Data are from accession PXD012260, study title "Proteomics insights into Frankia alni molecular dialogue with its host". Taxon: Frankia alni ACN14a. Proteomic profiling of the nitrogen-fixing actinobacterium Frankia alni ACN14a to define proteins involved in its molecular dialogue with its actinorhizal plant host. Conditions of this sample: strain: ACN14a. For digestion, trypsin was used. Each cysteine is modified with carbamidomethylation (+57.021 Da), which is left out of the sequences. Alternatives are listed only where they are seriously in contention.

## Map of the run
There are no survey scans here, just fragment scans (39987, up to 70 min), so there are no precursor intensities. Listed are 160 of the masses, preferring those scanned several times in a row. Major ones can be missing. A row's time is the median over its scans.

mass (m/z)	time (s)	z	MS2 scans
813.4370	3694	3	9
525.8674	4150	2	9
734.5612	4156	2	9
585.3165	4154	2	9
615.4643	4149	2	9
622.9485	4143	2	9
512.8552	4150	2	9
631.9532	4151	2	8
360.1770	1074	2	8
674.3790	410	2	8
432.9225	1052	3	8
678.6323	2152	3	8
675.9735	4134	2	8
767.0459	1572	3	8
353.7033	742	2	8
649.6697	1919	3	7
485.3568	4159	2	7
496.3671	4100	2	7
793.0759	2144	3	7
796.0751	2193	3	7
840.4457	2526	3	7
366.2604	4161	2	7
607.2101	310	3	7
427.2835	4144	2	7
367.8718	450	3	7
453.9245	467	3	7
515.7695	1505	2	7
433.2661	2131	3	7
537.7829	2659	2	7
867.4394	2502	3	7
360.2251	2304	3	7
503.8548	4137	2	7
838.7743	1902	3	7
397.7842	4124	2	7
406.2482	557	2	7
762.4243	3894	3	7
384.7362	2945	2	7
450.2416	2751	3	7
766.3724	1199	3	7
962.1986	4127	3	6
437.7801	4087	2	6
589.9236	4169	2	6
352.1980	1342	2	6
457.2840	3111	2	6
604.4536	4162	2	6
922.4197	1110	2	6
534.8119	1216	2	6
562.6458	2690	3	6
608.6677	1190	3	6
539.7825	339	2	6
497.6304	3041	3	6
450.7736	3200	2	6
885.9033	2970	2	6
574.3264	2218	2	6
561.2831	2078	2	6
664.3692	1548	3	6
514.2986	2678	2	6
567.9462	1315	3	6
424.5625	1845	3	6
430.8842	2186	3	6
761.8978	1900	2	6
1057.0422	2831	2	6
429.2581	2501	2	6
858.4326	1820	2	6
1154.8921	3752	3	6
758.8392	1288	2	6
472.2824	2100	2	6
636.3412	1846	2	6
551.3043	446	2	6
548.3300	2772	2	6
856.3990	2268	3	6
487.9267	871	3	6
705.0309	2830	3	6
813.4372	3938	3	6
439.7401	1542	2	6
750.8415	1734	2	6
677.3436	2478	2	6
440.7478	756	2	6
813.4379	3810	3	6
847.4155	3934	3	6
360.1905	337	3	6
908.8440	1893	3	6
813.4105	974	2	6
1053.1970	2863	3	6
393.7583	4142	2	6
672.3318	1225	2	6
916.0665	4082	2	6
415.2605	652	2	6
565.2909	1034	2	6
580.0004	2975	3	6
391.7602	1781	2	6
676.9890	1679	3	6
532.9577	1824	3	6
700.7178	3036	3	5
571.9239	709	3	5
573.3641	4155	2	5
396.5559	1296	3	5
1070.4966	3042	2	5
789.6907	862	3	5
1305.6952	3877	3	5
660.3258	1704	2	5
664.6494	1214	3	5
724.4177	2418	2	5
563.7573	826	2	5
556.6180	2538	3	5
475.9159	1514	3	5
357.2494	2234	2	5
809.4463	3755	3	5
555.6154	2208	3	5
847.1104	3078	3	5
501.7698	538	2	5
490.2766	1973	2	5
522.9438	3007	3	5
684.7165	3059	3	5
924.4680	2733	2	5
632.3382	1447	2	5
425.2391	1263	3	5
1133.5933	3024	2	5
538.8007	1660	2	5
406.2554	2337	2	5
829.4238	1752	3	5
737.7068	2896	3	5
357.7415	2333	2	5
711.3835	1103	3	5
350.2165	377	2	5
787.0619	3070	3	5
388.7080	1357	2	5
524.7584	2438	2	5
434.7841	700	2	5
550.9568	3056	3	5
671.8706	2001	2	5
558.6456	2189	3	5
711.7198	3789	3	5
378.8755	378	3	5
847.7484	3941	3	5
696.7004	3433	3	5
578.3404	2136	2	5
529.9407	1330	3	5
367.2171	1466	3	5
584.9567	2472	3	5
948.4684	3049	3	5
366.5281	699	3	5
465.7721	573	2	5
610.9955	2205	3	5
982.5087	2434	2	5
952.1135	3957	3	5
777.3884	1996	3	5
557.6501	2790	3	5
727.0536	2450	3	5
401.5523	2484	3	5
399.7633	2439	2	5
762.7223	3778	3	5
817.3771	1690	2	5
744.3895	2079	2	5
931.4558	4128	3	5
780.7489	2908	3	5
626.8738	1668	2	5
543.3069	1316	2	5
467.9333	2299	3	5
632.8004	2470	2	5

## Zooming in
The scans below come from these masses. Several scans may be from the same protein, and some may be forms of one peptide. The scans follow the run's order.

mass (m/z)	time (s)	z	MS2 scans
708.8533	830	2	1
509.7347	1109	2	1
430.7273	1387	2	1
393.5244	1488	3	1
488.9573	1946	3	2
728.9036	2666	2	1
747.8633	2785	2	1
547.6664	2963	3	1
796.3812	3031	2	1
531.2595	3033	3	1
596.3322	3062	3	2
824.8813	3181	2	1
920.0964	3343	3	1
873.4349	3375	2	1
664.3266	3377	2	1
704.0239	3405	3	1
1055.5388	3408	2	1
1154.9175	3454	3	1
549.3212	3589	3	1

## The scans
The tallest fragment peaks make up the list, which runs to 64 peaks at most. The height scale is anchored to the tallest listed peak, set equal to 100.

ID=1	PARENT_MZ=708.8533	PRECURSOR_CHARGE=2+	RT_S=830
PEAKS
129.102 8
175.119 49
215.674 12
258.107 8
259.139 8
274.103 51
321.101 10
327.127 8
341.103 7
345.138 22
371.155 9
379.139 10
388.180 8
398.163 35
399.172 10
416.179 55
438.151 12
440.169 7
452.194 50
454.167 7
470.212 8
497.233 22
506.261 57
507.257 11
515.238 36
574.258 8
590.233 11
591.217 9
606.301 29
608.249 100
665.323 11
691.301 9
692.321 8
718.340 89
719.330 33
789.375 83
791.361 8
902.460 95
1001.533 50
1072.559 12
What each peak is: y1 at 175.119; y4 at 506.261; y6 at 718.340; y7 at 789.375; y8 at 902.460; y9 at 1001.533; y10 at 1072.559; b3 at 274.103; b4 at 345.138; b5 at 416.179; b6 at 515.238; b4-H2O at 327.127; b5-H2O at 398.163; b6-H2O at 497.233; a5 at 388.180; internal DAA at 258.107
Interpretation: TGDAAVIAPDGHHR
Match probability: 99%
Competing matches: n/a

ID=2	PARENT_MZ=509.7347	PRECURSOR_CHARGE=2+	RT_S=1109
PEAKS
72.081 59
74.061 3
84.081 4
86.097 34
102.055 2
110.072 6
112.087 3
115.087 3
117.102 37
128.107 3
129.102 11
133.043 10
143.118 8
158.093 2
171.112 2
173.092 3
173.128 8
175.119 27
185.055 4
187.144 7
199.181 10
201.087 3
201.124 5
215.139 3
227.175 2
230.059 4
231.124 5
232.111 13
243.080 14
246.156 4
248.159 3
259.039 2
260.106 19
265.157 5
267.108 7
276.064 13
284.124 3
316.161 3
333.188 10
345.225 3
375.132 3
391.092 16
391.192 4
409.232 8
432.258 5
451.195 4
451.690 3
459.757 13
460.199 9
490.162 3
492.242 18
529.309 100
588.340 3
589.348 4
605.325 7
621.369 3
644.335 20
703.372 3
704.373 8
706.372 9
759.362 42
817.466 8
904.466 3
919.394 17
What each peak is: y1 at 175.119; y2 at 246.156; y3 at 333.188; y4 at 432.258; y5 at 529.309; y5++ at 265.157; y6 at 644.335; y7 at 759.362; y8 at 919.394; y8++ at 460.199; b2 at 260.106; b3 at 375.132; b4 at 490.162; y1-NH3 at 158.093; y3-NH3 at 316.161; y8-H2O++ at 451.195; y8-NH3++ at 451.690; a2 at 232.111; internal CD at 276.064; internal CDD at 391.092; imm(V) at 72.081; imm(R-NH3) at 112.087; imm(C(cam)) at 133.043
Interpretation: VCDDPVSAR
Match probability: 99%
Competing matches: n/a

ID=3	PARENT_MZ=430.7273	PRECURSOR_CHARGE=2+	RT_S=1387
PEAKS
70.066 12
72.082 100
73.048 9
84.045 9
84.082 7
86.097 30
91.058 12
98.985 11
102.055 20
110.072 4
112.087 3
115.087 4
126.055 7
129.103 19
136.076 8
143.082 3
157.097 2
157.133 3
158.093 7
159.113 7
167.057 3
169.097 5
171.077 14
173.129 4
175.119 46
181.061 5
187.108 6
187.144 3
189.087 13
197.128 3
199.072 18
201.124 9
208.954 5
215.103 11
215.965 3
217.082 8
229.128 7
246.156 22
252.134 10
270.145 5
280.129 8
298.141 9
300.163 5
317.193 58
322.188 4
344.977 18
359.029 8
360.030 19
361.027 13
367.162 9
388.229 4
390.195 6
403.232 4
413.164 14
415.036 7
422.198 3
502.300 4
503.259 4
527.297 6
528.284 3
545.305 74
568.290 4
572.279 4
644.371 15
What each peak is: y1 at 175.119; y2 at 246.156; y3 at 317.193; y5 at 545.305; y6 at 644.371; b2 at 217.082; y1-NH3 at 158.093; y2-NH3 at 229.128; y3-NH3 at 300.163; y5-H2O at 527.297; b2-H2O at 199.072; b3-H2O at 298.141; b4-H2O at 413.164; a1 at 102.055; a2 at 189.087; internal AA-CO at 115.087; internal AA at 143.082; internal SV-CO at 159.113; internal SV-H2O at 169.097; internal SV at 187.108; internal VD at 215.103; imm(V) at 72.082; imm(E-H2O) at 84.045; imm(L/I) at 86.097; imm(R-NH3) at 112.087
Interpretation: ESVDLAAR
Match probability: 99%
Competing matches: n/a

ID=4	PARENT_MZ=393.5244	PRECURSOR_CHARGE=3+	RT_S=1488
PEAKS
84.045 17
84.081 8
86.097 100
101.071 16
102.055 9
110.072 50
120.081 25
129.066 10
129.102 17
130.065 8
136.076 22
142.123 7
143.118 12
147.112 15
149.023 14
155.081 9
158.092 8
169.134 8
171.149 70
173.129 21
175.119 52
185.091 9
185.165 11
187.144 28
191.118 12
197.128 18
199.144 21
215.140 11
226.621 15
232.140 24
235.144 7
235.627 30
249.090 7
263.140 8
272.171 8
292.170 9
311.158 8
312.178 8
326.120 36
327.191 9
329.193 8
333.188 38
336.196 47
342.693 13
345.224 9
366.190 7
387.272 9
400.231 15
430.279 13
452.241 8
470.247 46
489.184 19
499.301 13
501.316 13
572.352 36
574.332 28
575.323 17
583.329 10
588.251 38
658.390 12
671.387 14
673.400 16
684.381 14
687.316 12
What each peak is: y1 at 175.119; y2 at 232.140; y3 at 333.188; y4 at 470.247; y4++ at 235.627; y5 at 583.329; y5++ at 292.170; y6 at 684.381; y6++ at 342.693; y1-NH3 at 158.092; y4-H2O at 452.241; y4-H2O++ at 226.621; a2 at 249.090; imm(E-H2O) at 84.045; imm(L/I) at 86.097; imm(E) at 102.055; imm(H) at 110.072; imm(F) at 120.081
Interpretation: M[+15.9949]EAFTIHTGR
Match probability: 99%
Competing matches: n/a

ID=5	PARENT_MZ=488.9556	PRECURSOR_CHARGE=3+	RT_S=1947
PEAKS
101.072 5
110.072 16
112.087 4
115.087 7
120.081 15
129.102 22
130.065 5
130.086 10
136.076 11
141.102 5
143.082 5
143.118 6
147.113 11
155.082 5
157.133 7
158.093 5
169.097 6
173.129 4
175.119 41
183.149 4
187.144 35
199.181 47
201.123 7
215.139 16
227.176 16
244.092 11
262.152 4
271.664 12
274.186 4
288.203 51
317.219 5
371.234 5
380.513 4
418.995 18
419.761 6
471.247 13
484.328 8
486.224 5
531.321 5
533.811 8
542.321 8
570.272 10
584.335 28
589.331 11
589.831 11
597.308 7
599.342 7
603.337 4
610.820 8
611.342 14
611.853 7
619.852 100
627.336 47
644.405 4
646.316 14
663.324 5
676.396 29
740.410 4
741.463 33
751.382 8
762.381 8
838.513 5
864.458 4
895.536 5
What each peak is: y1 at 175.119; y2 at 288.203; y4 at 531.321; y5 at 644.405; y6 at 741.463; y6++ at 371.234; y7 at 838.513; y7++ at 419.761; y8 at 895.536; b4 at 471.247; b6 at 627.336; b11++ at 589.331; y1-NH3 at 158.093; a6 at 599.342; imm(R-NH3) at 112.087; b11++ iso1 at 589.831
Interpretation: RAGWVGPPLKDIR
Match probability: 90%
Competing matches: n/a

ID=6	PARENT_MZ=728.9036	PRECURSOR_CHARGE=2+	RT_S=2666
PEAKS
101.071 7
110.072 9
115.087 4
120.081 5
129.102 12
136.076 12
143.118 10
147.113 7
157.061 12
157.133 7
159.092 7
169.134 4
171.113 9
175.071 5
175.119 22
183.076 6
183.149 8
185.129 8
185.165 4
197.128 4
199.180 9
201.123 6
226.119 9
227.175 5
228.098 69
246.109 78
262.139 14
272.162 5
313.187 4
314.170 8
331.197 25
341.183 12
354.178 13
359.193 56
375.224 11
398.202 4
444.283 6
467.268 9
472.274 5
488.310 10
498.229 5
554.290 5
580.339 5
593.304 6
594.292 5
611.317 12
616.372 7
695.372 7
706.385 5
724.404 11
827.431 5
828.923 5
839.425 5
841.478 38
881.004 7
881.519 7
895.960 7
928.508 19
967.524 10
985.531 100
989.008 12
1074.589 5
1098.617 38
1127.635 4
What each peak is: y1 at 147.113; y2 at 262.139; y3 at 375.224; y4 at 488.310; y5 at 616.372; y7 at 841.478; y8 at 928.508; y9 at 985.531; y10 at 1098.617; b2 at 175.071; b3 at 246.109; b4 at 359.193; b5 at 472.274; y1-H2O at 129.102; y9-H2O at 967.524; b2-H2O at 157.061; b3-H2O at 228.098; b4-H2O at 341.183; b8-H2O at 695.372; a4 at 331.197; a5 at 444.283; internal IG-CO at 143.118; internal AL-CO at 157.133; internal IG at 171.113; internal AL at 185.129; internal LI-CO at 199.180; internal PQ at 226.119; internal LI at 227.175; internal SAL at 272.162; internal PQQ at 354.178; imm(Q) at 101.071
Interpretation: SSALIGSPQQIIDK
Match probability: 99%
Competing matches: n/a

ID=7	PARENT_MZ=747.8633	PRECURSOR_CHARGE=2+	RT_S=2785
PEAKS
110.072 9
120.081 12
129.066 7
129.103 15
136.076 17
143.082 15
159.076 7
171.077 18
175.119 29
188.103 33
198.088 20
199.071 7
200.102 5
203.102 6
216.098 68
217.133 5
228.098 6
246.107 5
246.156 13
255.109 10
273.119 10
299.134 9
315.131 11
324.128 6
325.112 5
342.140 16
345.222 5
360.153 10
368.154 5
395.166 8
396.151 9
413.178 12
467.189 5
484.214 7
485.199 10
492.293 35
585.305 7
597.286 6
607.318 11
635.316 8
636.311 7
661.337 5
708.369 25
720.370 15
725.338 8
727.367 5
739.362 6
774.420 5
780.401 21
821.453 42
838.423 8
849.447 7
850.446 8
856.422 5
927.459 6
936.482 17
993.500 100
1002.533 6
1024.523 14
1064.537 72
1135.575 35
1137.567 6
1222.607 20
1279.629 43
What each peak is: y1 at 175.119; y2 at 246.156; y3 at 345.222; y4 at 492.293; y5 at 607.318; y6 at 708.369; y7 at 821.453; y8 at 936.482; y9 at 993.500; y10 at 1064.537; y11 at 1135.575; y12 at 1222.607; y13 at 1279.629; b2 at 216.098; b3 at 273.119; b4 at 360.153; b2-H2O at 198.088; b2-NH3 at 199.071; b3-H2O at 255.109; b4-H2O at 342.140; b5-H2O at 413.178; b6-H2O at 484.214; b6-NH3 at 485.199; a2 at 188.103; internal AG at 129.066; internal AA at 143.082; internal TG at 159.076; internal AAG at 200.102; internal TGS-H2O at 228.098; internal TGS at 246.107; internal AAGD at 315.131; imm(F) at 120.081
Interpretation: NTGSAAGDLTDFVAR
Match probability: 99%
Competing matches: n/a

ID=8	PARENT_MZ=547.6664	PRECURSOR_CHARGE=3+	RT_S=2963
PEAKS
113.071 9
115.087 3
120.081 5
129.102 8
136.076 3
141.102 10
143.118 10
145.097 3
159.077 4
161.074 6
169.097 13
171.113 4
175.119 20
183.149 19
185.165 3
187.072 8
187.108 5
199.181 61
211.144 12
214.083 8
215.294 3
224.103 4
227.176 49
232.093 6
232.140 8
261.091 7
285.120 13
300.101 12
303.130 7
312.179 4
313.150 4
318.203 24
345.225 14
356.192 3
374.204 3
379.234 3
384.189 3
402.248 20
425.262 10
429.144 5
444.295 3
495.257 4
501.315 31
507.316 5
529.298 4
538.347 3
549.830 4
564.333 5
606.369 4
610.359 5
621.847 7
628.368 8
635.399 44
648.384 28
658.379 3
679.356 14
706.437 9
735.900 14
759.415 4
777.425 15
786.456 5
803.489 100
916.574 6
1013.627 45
What each peak is: y1 at 175.119; y2 at 312.179; y3 at 425.262; y4 at 538.347; y5 at 635.399; y5++ at 318.203; y6 at 706.437; y7 at 803.489; y7++ at 402.248; y8 at 916.574; y9 at 1013.627; y9++ at 507.316; y13++ at 658.379; b2 at 227.176; b7 at 628.368; y7-NH3 at 786.456; b7-H2O at 610.359; a2 at 199.181; internal AP-CO at 141.102; internal SA at 159.077; internal AP at 169.097; internal PL-CO at 183.149; internal VS at 187.108; internal PL at 211.144; internal SGS-H2O at 214.083; internal SGS at 232.093; internal SGSA at 303.130; internal GSAP at 313.150; internal APLP at 379.234
Interpretation: LLVSGSAPLPAPILHR
Match probability: 99%
Competing matches: n/a

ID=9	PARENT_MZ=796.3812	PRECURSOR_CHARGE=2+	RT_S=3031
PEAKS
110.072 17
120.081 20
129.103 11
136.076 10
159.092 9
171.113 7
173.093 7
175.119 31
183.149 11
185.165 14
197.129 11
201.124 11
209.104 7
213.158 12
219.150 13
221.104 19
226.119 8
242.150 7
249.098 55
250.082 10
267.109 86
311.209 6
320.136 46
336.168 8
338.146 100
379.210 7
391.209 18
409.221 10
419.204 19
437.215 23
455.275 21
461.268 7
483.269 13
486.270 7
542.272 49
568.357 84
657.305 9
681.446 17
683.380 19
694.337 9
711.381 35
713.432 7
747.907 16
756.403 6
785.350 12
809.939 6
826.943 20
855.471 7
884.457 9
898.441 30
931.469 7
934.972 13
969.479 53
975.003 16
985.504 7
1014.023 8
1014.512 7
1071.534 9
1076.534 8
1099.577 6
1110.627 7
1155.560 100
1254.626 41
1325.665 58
What each peak is: y1 at 175.119; y3 at 379.210; y4 at 542.272; y5 at 657.305; y7 at 898.441; y8 at 969.479; y9 at 1155.560; y10 at 1254.626; y11 at 1325.665; b2 at 267.109; b3 at 338.146; b4 at 437.215; b6 at 694.337; b2-H2O at 249.098; b3-H2O at 320.136; b4-H2O at 419.204; a4 at 409.221; internal AV at 171.113; internal HA at 209.104; internal LQ at 242.150; imm(H) at 110.072; imm(F) at 120.081; imm(Y) at 136.076; imm(W) at 159.092
Interpretation: EHAVWALQDYGFR
Match probability: 90%
Competing matches: n/a

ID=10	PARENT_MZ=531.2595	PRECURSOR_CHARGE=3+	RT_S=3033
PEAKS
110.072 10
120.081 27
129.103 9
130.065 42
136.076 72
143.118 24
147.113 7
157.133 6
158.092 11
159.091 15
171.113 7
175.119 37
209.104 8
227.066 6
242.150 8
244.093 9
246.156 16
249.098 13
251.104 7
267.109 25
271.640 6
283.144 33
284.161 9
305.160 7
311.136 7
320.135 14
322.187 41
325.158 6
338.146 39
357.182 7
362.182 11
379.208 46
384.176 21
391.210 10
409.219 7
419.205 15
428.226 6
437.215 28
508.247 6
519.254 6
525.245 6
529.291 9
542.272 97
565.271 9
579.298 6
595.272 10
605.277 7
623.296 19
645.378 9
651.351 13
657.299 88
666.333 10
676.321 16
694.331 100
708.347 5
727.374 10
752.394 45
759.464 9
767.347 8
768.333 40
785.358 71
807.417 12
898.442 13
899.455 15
Same neutral mass as scan 9, at another charge and at about the same time. The peaks in common include scan 9's b3, b4, b6, y1, y3, y4, y5 and y7.
What each peak is: y1 at 175.119; y2 at 322.187; y3 at 379.208; y4 at 542.272; y4++ at 271.640; y5 at 657.299; y6 at 785.358; y7 at 898.442; b2 at 267.109; b3 at 338.146; b4 at 437.215; b5 at 623.296; b6 at 694.331; b7 at 807.417; y1-NH3 at 158.092; y2-NH3 at 305.160; y3-NH3 at 362.182; y4-NH3 at 525.245; y6-H2O at 767.347; y6-NH3 at 768.333; y6-H2O++ at 384.176; b2-H2O at 249.098; b3-H2O at 320.135; b4-H2O at 419.205; b5-H2O at 605.277; b6-H2O at 676.321; a4 at 409.219; a6 at 666.333; internal AV-CO at 143.118; internal AV at 171.113; internal HA at 209.104; internal LQ at 242.150; internal QD at 244.093; internal AVWA at 428.226; imm(H) at 110.072; imm(F) at 120.081; imm(Y) at 136.076; imm(W) at 159.091
Interpretation: EHAVWALQDYGFR
Match probability: 99%
Competing matches: n/a

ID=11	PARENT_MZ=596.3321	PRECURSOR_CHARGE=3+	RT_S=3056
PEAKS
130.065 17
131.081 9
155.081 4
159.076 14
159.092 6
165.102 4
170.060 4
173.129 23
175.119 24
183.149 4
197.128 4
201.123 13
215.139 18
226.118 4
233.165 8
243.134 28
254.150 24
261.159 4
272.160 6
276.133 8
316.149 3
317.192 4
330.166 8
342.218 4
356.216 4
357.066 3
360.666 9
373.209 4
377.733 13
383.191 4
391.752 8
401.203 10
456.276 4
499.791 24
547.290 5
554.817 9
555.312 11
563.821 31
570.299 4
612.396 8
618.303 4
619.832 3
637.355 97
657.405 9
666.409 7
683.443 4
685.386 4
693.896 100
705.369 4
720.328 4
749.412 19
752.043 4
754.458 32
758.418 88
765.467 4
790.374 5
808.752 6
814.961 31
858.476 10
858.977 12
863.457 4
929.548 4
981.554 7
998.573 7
What each peak is: y1 at 175.119; y5 at 612.396; y6++ at 342.218; y7++ at 391.752; y8++ at 456.276; y9 at 998.573; y9++ at 499.791; y10++ at 563.821; y11++ at 637.355; y12++ at 693.896; y13++ at 758.418; y14++ at 814.961; y15++ at 858.476; b2 at 159.076; b3 at 272.160; b4 at 401.203; y6-NH3 at 666.409; y7-NH3 at 765.467; y9-NH3 at 981.554; y10-H2O++ at 554.817; y10-NH3++ at 555.312; y12-NH3++ at 685.386; y13-H2O++ at 749.412; b3-H2O at 254.150; b4-H2O at 383.191; a2 at 131.081; a4 at 373.209; internal SL-CO at 173.129; internal SL at 201.123; internal LE-CO at 215.139; internal LF-CO at 233.165; internal LE at 243.134; internal LF at 261.159; internal FQ at 276.133; internal SEV at 316.149; internal SLE at 330.166; internal LEL at 356.216; y15++ iso1 at 858.977
Interpretation: ASLELFQSEVAPALRR
Match probability: 99%
Competing matches: n/a

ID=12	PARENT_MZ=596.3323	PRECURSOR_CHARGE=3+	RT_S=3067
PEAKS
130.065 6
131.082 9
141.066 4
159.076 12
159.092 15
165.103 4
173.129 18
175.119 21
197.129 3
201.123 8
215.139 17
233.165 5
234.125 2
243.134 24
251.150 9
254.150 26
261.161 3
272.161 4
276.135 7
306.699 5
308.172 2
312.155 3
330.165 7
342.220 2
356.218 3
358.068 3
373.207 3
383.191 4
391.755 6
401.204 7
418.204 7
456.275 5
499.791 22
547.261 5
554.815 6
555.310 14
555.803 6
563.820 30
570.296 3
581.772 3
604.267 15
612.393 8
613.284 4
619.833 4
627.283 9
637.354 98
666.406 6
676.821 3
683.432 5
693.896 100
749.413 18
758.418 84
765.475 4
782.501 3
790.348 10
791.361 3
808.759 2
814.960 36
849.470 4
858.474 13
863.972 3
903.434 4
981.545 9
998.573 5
The same precursor as scan 11 and at about the same time. Recurring here: scan 11's y9, y9++, y10++, y11++, y12++, y13++, y14++ and y15++.
What each peak is: y1 at 175.119; y5 at 612.393; y5++ at 306.699; y6 at 683.432; y6++ at 342.220; y7 at 782.501; y7++ at 391.755; y8++ at 456.275; y9 at 998.573; y9++ at 499.791; y10++ at 563.820; y11++ at 637.354; y12++ at 693.896; y13++ at 758.418; y14++ at 814.960; y15++ at 858.474; b2 at 159.076; b3 at 272.161; b4 at 401.204; y6-NH3 at 666.406; y7-NH3 at 765.475; y9-NH3 at 981.545; y10-H2O++ at 554.815; y10-NH3++ at 555.310; y13-H2O++ at 749.413; y15-H2O++ at 849.470; b2-H2O at 141.066; b3-H2O at 254.150; b4-H2O at 383.191; a2 at 131.082; a4 at 373.207; internal SL-CO at 173.129; internal SL at 201.123; internal LE-CO at 215.139; internal LF-CO at 233.165; internal LE at 243.134; internal LF at 261.161; internal FQ at 276.135; internal SLE-H2O at 312.155; internal SLE at 330.165; internal LEL at 356.218
Interpretation: ASLELFQSEVAPALRR
Match probability: 99%
Competing matches: n/a

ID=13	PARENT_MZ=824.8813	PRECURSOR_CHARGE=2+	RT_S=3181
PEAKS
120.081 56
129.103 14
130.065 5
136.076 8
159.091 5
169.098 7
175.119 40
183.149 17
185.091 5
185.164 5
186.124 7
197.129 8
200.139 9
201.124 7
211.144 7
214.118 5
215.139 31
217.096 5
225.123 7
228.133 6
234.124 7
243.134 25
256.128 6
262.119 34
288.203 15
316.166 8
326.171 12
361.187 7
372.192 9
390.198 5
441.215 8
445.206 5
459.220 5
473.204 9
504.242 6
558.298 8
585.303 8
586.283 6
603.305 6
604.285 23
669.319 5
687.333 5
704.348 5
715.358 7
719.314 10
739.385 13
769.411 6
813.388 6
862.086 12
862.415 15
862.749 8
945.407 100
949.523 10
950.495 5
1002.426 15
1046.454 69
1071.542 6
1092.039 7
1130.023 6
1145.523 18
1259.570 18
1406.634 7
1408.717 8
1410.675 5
What each peak is: y1 at 175.119; y4 at 604.285; y5 at 719.314; y7 at 945.407; y7++ at 473.204; y8 at 1046.454; y9 at 1145.523; y10 at 1259.570; y11 at 1406.634; b2 at 243.134; b3 at 390.198; b4 at 504.242; b5 at 603.305; b2-H2O at 225.123; b3-H2O at 372.192; b5-H2O at 585.303; b5-NH3 at 586.283; b6-NH3 at 687.333; a2 at 215.139; internal NV-CO at 186.124; internal VT at 201.124; internal NV at 214.118; internal FN-CO at 234.124; internal FN at 262.119; internal FNV at 361.187; imm(F) at 120.081; imm(W) at 159.091
Interpretation: ELFNVTPEDQWDR
Match probability: 99%
Competing matches: n/a

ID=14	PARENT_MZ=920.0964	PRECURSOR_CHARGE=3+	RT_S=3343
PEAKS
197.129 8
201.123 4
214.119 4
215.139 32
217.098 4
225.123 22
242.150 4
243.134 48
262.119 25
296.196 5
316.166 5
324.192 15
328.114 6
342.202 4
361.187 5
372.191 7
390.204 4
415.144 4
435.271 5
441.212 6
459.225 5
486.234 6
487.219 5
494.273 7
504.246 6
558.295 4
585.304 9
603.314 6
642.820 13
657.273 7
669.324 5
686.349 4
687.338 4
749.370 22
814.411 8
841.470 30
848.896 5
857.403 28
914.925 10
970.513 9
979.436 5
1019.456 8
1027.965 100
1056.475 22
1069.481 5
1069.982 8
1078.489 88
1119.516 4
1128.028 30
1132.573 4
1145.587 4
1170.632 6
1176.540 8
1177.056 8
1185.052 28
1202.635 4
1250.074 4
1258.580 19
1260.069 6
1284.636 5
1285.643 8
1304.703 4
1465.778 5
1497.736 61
Relative to scan 13, this peptide measures about 1109.52 Da heavier. Shared peaks include that scan's b2, b3, b4 and b5. Moved by the same mass, divided by the ion's charge: scan 13's y1 to 1284.636 (y10 here), y7++ to 1027.965 (y16++ here).
What each peak is: y3 at 435.271; y6 at 814.411; y10 at 1284.636; y10++ at 642.820; y13++ at 857.403; y14++ at 914.925; y15++ at 979.436; y16++ at 1027.965; y17++ at 1078.489; y18++ at 1128.028; y19++ at 1185.052; y20++ at 1258.580; b2 at 243.134; b3 at 390.204; b4 at 504.246; b5 at 603.314; y13-NH3++ at 848.896; y16-NH3++ at 1019.456; y17-H2O++ at 1069.481; y17-NH3++ at 1069.982; y18-NH3++ at 1119.516; y19-NH3++ at 1176.540; y20-NH3++ at 1250.074; b2-H2O at 225.123; b3-H2O at 372.191; b4-H2O at 486.234; b4-NH3 at 487.219; b5-H2O at 585.304; b6-H2O at 686.349; b6-NH3 at 687.338; a2 at 215.139; internal VT at 201.123; internal NV at 214.119; internal FN at 262.119; internal FNV at 361.187; y10 iso1 at 1285.643
Interpretation: ELFNVTPEDQWDRNAESYELFR
Match probability: 99%
Competing matches: n/a

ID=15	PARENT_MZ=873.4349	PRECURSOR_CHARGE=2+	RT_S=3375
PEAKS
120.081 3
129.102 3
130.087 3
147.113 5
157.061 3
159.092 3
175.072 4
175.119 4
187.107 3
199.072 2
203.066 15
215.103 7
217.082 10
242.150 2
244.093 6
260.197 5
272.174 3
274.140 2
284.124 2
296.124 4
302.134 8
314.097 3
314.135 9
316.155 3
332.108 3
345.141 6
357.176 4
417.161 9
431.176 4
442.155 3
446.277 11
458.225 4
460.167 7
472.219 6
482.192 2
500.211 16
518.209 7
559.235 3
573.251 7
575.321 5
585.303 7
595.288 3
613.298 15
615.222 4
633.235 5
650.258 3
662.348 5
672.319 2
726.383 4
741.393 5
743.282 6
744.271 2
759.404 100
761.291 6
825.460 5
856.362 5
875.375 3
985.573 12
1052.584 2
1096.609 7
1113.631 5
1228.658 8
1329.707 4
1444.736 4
What each peak is: y1 at 147.113; y2 at 260.197; y3 at 446.277; y4 at 575.321; y5 at 662.348; y6 at 759.404; y8 at 985.573; y9 at 1113.631; y10 at 1228.658; y11 at 1329.707; y12 at 1444.736; b2 at 203.066; b3 at 302.134; b4 at 417.161; b5 at 518.209; b6 at 633.235; b7 at 761.291; y1-H2O at 129.102; y1-NH3 at 130.087; y6-H2O at 741.393; y9-NH3 at 1096.609; b3-H2O at 284.124; b6-H2O at 615.222; b7-H2O at 743.282; b7-NH3 at 744.271; b8-H2O at 856.362; a2 at 175.072; a3 at 274.140; internal DV-CO at 187.107; internal DT-H2O at 199.072; internal DV at 215.103; internal DT at 217.082; internal QI at 242.150; internal DQ at 244.093; internal PSE-H2O at 296.124; internal DTD-H2O at 314.097; internal PSE at 314.135; internal DTD at 332.108; internal TDQ at 345.141; internal DQI at 357.176; internal DVDT at 431.176; internal TDQI at 458.225; internal DTDQ at 460.167; internal PSEW at 500.211; internal PSEWL at 613.298; imm(W) at 159.092
Interpretation: SDVDTDQIIPSEWLK
Match probability: 99%
Competing matches: n/a

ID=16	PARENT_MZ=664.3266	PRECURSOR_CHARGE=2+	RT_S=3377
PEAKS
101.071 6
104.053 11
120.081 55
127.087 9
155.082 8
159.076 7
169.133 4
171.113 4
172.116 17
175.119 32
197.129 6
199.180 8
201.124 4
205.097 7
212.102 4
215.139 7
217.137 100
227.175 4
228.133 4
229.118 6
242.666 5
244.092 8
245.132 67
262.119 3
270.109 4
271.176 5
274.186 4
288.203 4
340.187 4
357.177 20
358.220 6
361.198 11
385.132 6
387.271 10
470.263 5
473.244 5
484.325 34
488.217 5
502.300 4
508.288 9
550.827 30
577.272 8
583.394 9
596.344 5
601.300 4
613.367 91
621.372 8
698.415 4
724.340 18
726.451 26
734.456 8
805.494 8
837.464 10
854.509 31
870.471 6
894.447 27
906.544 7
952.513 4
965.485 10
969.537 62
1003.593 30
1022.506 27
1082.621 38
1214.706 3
What each peak is: y1 at 175.119; y2 at 361.198; y4 at 577.272; y5 at 724.340; y7 at 894.447; y8 at 965.485; y9 at 1022.506; b2 at 159.076; imm(F) at 120.081
Interpretation: TGFGAGLFSEWR
Match probability: 99%
Competing matches: n/a
Likely co-fragmented peptide: MLIDQLPEIVR/2 at m/z 663.88, with b2 at 245.132; y2 at 274.186; y3 at 387.271; b4 at 473.244; b5 at 601.300; y5 at 613.367; y6 at 726.451; y7 at 854.509; y8 at 969.537; y9 at 1082.621

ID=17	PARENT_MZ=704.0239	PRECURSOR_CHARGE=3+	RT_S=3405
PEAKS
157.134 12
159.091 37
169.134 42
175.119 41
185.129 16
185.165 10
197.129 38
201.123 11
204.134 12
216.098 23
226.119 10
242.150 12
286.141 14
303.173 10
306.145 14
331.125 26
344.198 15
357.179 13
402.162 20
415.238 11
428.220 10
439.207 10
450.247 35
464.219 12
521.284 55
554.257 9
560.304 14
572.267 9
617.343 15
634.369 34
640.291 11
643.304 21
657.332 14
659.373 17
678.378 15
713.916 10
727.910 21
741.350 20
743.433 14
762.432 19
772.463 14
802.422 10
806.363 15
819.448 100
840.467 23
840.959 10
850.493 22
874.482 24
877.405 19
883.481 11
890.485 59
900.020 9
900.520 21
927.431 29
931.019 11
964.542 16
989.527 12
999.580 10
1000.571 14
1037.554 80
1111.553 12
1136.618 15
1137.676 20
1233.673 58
What each peak is: y1 at 175.119; y3 at 450.247; y4 at 521.284; y5 at 634.369; y6 at 762.432; y7 at 819.448; y8 at 890.485; y9 at 1037.554; y10 at 1136.618; y11 at 1233.673; y11++ at 617.343; b2 at 216.098; b3 at 331.125; b4 at 402.162; b6 at 572.267; b7 at 643.304; b8 at 806.363; b9 at 877.405; y7-NH3 at 802.422; y10-NH3++ at 560.304; b6-H2O at 554.257; internal LA-CO at 157.134; internal PV-CO at 169.134; internal LA at 185.129; internal PV at 197.129; internal QL at 242.150; internal DAV at 286.141; internal AAY at 306.145; internal PVF at 344.198; internal DAVA at 357.179; internal APVF at 415.238
Interpretation: SQDAVAAYAPVFAGQLAFQR
Match probability: 90%
Competing matches: n/a

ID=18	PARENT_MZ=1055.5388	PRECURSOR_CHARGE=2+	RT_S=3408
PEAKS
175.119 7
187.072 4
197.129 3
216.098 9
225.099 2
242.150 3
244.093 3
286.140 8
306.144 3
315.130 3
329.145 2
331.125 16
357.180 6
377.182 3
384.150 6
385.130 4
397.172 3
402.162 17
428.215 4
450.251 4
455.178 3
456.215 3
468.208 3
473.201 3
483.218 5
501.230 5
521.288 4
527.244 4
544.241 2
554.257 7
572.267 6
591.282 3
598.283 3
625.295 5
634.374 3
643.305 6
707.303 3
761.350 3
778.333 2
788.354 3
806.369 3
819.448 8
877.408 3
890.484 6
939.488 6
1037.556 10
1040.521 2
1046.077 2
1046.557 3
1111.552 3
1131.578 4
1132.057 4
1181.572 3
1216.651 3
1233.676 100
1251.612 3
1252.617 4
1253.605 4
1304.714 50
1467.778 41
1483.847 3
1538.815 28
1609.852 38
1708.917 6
The same neutral mass as scan 17, in a different charge state and at about the same time. Shared peaks include that scan's y1, y3, y4, y5, y7, y8, y9 and y11.
What each peak is: y1 at 175.119; y3 at 450.251; y4 at 521.288; y5 at 634.374; y7 at 819.448; y8 at 890.484; y9 at 1037.556; y11 at 1233.676; y12 at 1304.714; y13 at 1467.778; y14 at 1538.815; y15 at 1609.852; y16 at 1708.917; b2 at 216.098; b3 at 331.125; b4 at 402.162; b5 at 501.230; b6 at 572.267; b7 at 643.305; b8 at 806.369; b9 at 877.408; y11-NH3 at 1216.651; y18-NH3++ at 939.488; b4-H2O at 384.150; b5-H2O at 483.218; b6-H2O at 554.257; b7-H2O at 625.295; b8-H2O at 788.354; internal DA at 187.072; internal PV at 197.129; internal QL at 242.150; internal QD at 244.093; internal DAV at 286.140; internal AAY at 306.144; internal QDA at 315.130; internal DAVA at 357.180; internal AAYA at 377.182
Interpretation: SQDAVAAYAPVFAGQLAFQR
Match probability: 99%
Competing matches: n/a

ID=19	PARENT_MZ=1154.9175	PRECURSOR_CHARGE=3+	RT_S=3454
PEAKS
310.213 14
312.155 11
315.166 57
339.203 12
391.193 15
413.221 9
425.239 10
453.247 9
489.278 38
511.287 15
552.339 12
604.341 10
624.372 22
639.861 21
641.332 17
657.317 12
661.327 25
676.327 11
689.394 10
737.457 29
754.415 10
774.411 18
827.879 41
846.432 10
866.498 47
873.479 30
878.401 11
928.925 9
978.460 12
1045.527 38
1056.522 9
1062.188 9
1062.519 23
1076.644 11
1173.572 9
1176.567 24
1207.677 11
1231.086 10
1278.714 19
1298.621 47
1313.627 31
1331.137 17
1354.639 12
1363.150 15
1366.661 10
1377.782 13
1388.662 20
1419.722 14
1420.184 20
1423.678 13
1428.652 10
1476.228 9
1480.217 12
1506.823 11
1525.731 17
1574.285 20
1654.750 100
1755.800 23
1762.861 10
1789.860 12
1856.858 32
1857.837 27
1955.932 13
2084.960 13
What each peak is: nothing assigned
Interpretation: no reliable match

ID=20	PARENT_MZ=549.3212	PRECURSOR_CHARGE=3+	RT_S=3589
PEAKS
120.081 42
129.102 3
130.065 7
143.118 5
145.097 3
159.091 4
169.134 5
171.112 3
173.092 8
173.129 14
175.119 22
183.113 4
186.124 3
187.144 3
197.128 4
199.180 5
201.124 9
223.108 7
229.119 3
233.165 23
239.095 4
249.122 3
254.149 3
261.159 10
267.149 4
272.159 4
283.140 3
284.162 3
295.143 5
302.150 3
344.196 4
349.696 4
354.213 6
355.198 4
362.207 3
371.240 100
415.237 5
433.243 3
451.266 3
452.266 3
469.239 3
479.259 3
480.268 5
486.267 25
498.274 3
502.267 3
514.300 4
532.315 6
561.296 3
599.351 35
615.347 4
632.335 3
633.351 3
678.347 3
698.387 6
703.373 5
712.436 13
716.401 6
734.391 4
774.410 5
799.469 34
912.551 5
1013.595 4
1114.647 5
What each peak is: y1 at 175.119; y3 at 371.240; y3++ at 186.124; y4 at 486.267; y5 at 599.351; y6 at 712.436; y7 at 799.469; y8 at 912.551; y9 at 1013.595; y10 at 1114.647; b2 at 261.159; b3 at 362.207; b4 at 433.243; b5 at 532.315; y3-NH3 at 354.213; y4-NH3 at 469.239; b3-H2O at 344.196; b4-H2O at 415.237; b5-H2O at 514.300; b6-H2O at 615.347; b7-H2O at 716.401; a2 at 233.165; internal AV-CO at 143.118; internal TA-CO at 145.097; internal PV-CO at 169.134; internal AV at 171.112; internal TA at 173.092; internal VT-CO at 173.129; internal VT-H2O at 183.113; internal PV at 197.128; internal VT at 201.124; internal LD at 229.119; internal FT at 249.122; internal TAV-H2O at 254.149; internal TAV at 272.159; imm(F) at 120.081
Interpretation: LFTAVTTLSLLDPVR
Match probability: 99%
Competing matches: n/a
Likely co-fragmented peptide: VSITDAALVAAASLADR/3 at m/z 548.64, with y5 at 561.296; y6 at 632.335; y7 at 703.373; y8 at 774.410

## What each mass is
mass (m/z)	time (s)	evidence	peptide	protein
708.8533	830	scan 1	TGDAAVIAPDGHHR	Fatty acid synthase (Acyl-CoA synthase) (Q0RG30)
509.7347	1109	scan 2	VCDDPVSAR	Fatty acid synthase (Acyl-CoA synthase) (Q0RG30)
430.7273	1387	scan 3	ESVDLAAR	Luciferase-family oxidoreductase (Q0RHW5)
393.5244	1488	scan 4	M[+15.9949]EAFTIHTGR	leuD
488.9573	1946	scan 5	RAGWVGPPLKDIR	Fatty acid synthase (Acyl-CoA synthase) (Q0RG30)
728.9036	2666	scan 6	SSALIGSPQQIIDK	Luciferase-family oxidoreductase (Q0RHW5)
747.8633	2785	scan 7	NTGSAAGDLTDFVAR	Fatty acid synthase (Acyl-CoA synthase) (Q0RG30)
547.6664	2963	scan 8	LLVSGSAPLPAPILHR	Fatty acid synthase (Acyl-CoA synthase) (Q0RG30)
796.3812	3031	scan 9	EHAVWALQDYGFR	leuD
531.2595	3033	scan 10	EHAVWALQDYGFR	leuD
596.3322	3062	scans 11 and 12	ASLELFQSEVAPALRR	Luciferase-family oxidoreductase (Q0RHW5)
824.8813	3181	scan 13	ELFNVTPEDQWDR	Luciferase-family oxidoreductase (Q0RHW5)
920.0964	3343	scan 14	ELFNVTPEDQWDRNAESYELFR	Luciferase-family oxidoreductase (Q0RHW5)
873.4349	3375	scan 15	SDVDTDQIIPSEWLK	leuD
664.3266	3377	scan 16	TGFGAGLFSEWR	leuD
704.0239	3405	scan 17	SQDAVAAYAPVFAGQLAFQR	Luciferase-family oxidoreductase (Q0RHW5)
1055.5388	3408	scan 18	SQDAVAAYAPVFAGQLAFQR	Luciferase-family oxidoreductase (Q0RHW5)
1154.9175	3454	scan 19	not assigned	-
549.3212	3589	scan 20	LFTAVTTLSLLDPVR	Luciferase-family oxidoreductase (Q0RHW5)

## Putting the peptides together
- Scans 1, 2, 5, 7 and 8: 5 peptides of Fatty acid synthase (Acyl-CoA synthase) (FRAAL4918, Q0RG30). These scans cover residues 240-248, 255-270, 301-313, 365-378 and 442-456 of its 492 residues.
- Scans 3, 6, 11, 12, 13, 14, 17, 18 and 20: 7 peptides of Luciferase-family oxidoreductase (FRAAL4266, Q0RHW5). These scans cover residues 76-90, 120-141, 184-191, 244-263, 281-294 and 323-338 of its 361 residues.
- Scans 4, 9, 10, 15 and 16: 4 peptides of 3-isopropylmalate dehydratase small subunit (leuD, Q0RDK8). These scans cover residues 1-10, 17-31, 36-47 and 78-90 of its 195 residues.